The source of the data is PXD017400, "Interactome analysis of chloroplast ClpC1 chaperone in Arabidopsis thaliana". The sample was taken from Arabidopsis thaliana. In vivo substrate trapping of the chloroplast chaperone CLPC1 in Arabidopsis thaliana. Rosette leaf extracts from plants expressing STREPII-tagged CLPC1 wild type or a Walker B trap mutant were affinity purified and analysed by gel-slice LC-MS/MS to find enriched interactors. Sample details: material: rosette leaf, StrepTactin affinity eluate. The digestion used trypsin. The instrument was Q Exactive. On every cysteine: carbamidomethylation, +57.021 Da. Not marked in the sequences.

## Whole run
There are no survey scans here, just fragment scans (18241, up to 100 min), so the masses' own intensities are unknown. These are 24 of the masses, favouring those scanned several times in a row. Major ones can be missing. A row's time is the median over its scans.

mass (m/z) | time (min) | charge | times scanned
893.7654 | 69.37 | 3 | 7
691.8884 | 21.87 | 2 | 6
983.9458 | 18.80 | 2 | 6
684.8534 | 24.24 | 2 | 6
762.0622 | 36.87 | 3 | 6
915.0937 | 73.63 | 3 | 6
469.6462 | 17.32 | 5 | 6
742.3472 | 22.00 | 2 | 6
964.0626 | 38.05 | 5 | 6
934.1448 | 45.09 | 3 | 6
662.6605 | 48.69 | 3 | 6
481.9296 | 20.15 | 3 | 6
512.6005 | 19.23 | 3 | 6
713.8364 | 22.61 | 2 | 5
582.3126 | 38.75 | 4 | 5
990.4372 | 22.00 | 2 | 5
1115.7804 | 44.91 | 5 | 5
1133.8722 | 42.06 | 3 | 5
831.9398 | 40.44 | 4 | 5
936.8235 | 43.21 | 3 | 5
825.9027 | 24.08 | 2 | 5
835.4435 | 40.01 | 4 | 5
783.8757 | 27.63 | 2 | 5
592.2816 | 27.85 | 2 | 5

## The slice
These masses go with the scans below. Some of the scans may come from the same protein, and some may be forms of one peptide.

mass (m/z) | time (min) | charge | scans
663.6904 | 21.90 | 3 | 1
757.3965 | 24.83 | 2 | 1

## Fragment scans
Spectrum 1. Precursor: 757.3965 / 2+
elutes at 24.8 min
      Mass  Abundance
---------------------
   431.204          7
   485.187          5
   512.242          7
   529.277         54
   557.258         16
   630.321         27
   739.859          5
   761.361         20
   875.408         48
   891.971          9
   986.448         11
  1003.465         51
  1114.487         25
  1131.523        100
Annotated peaks: 529.28 [y4], 630.32 [y5 +T], 761.36 [y6 +M], 875.41 [y7 +N], 1003.47 [y8 +Q], 1131.52 [y9 +Q], 512.24 [y4-NH3], 1114.49 [y9-NH3], 557.26 [y9-H2O++]
Candidate peptides:
1. VGLIQQNMTPEQR (prob. 99%)
Source protein: Protein translocase subunit SECA1, chloroplastic (SECA1, Q9SYI0)

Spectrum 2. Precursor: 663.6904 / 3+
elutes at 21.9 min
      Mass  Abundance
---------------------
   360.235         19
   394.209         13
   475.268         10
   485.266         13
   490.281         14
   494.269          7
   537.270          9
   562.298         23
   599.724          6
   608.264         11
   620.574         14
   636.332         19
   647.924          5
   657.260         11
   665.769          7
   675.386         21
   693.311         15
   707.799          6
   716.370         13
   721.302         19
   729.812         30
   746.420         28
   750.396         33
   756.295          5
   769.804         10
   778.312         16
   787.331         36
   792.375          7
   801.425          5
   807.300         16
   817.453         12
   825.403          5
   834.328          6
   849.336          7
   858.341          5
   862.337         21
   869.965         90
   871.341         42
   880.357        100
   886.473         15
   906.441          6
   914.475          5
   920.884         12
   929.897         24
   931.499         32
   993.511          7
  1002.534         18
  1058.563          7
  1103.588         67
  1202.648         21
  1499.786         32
Annotated peaks: 360.24 [y3 +GKR], 475.27 [y4 +N[Deamidated]], 562.30 [y5 +S], 675.39 [y6 +L], 746.42 [y7 +A], 817.45 [y8 +A], 931.50 [y9 +N], 1002.53 [y10 +A], 1103.59 [y11 +T], 1202.65 [y12 +V], 1499.79 [y15 +PEA], 750.40 [y15++], 869.97 [y18++ +PAA], 490.28 [b5], 716.37 [b7 +PE], 394.21 [b8++ +A], 886.47 [b9 +V], 494.27 [b10++ +T], 1058.56 [b11 +A], 914.48 [y9-NH3], 485.27 [b10-H2O++], 537.27 [int. PAAPEA]
Candidate peptides:
1. HIPAAPEAVTANAALSN[Deamidated]GKR (prob. 99%)
Source protein: Pre-mRNA-processing factor 19 homolog 2 (PRP19B, O22785)

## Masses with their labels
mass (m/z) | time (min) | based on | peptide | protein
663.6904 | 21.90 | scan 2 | HIPAAPEAVTANAALSN[Deamidated]GKR | PRP19B
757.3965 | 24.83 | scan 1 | VGLIQQNMTPEQR | SECA1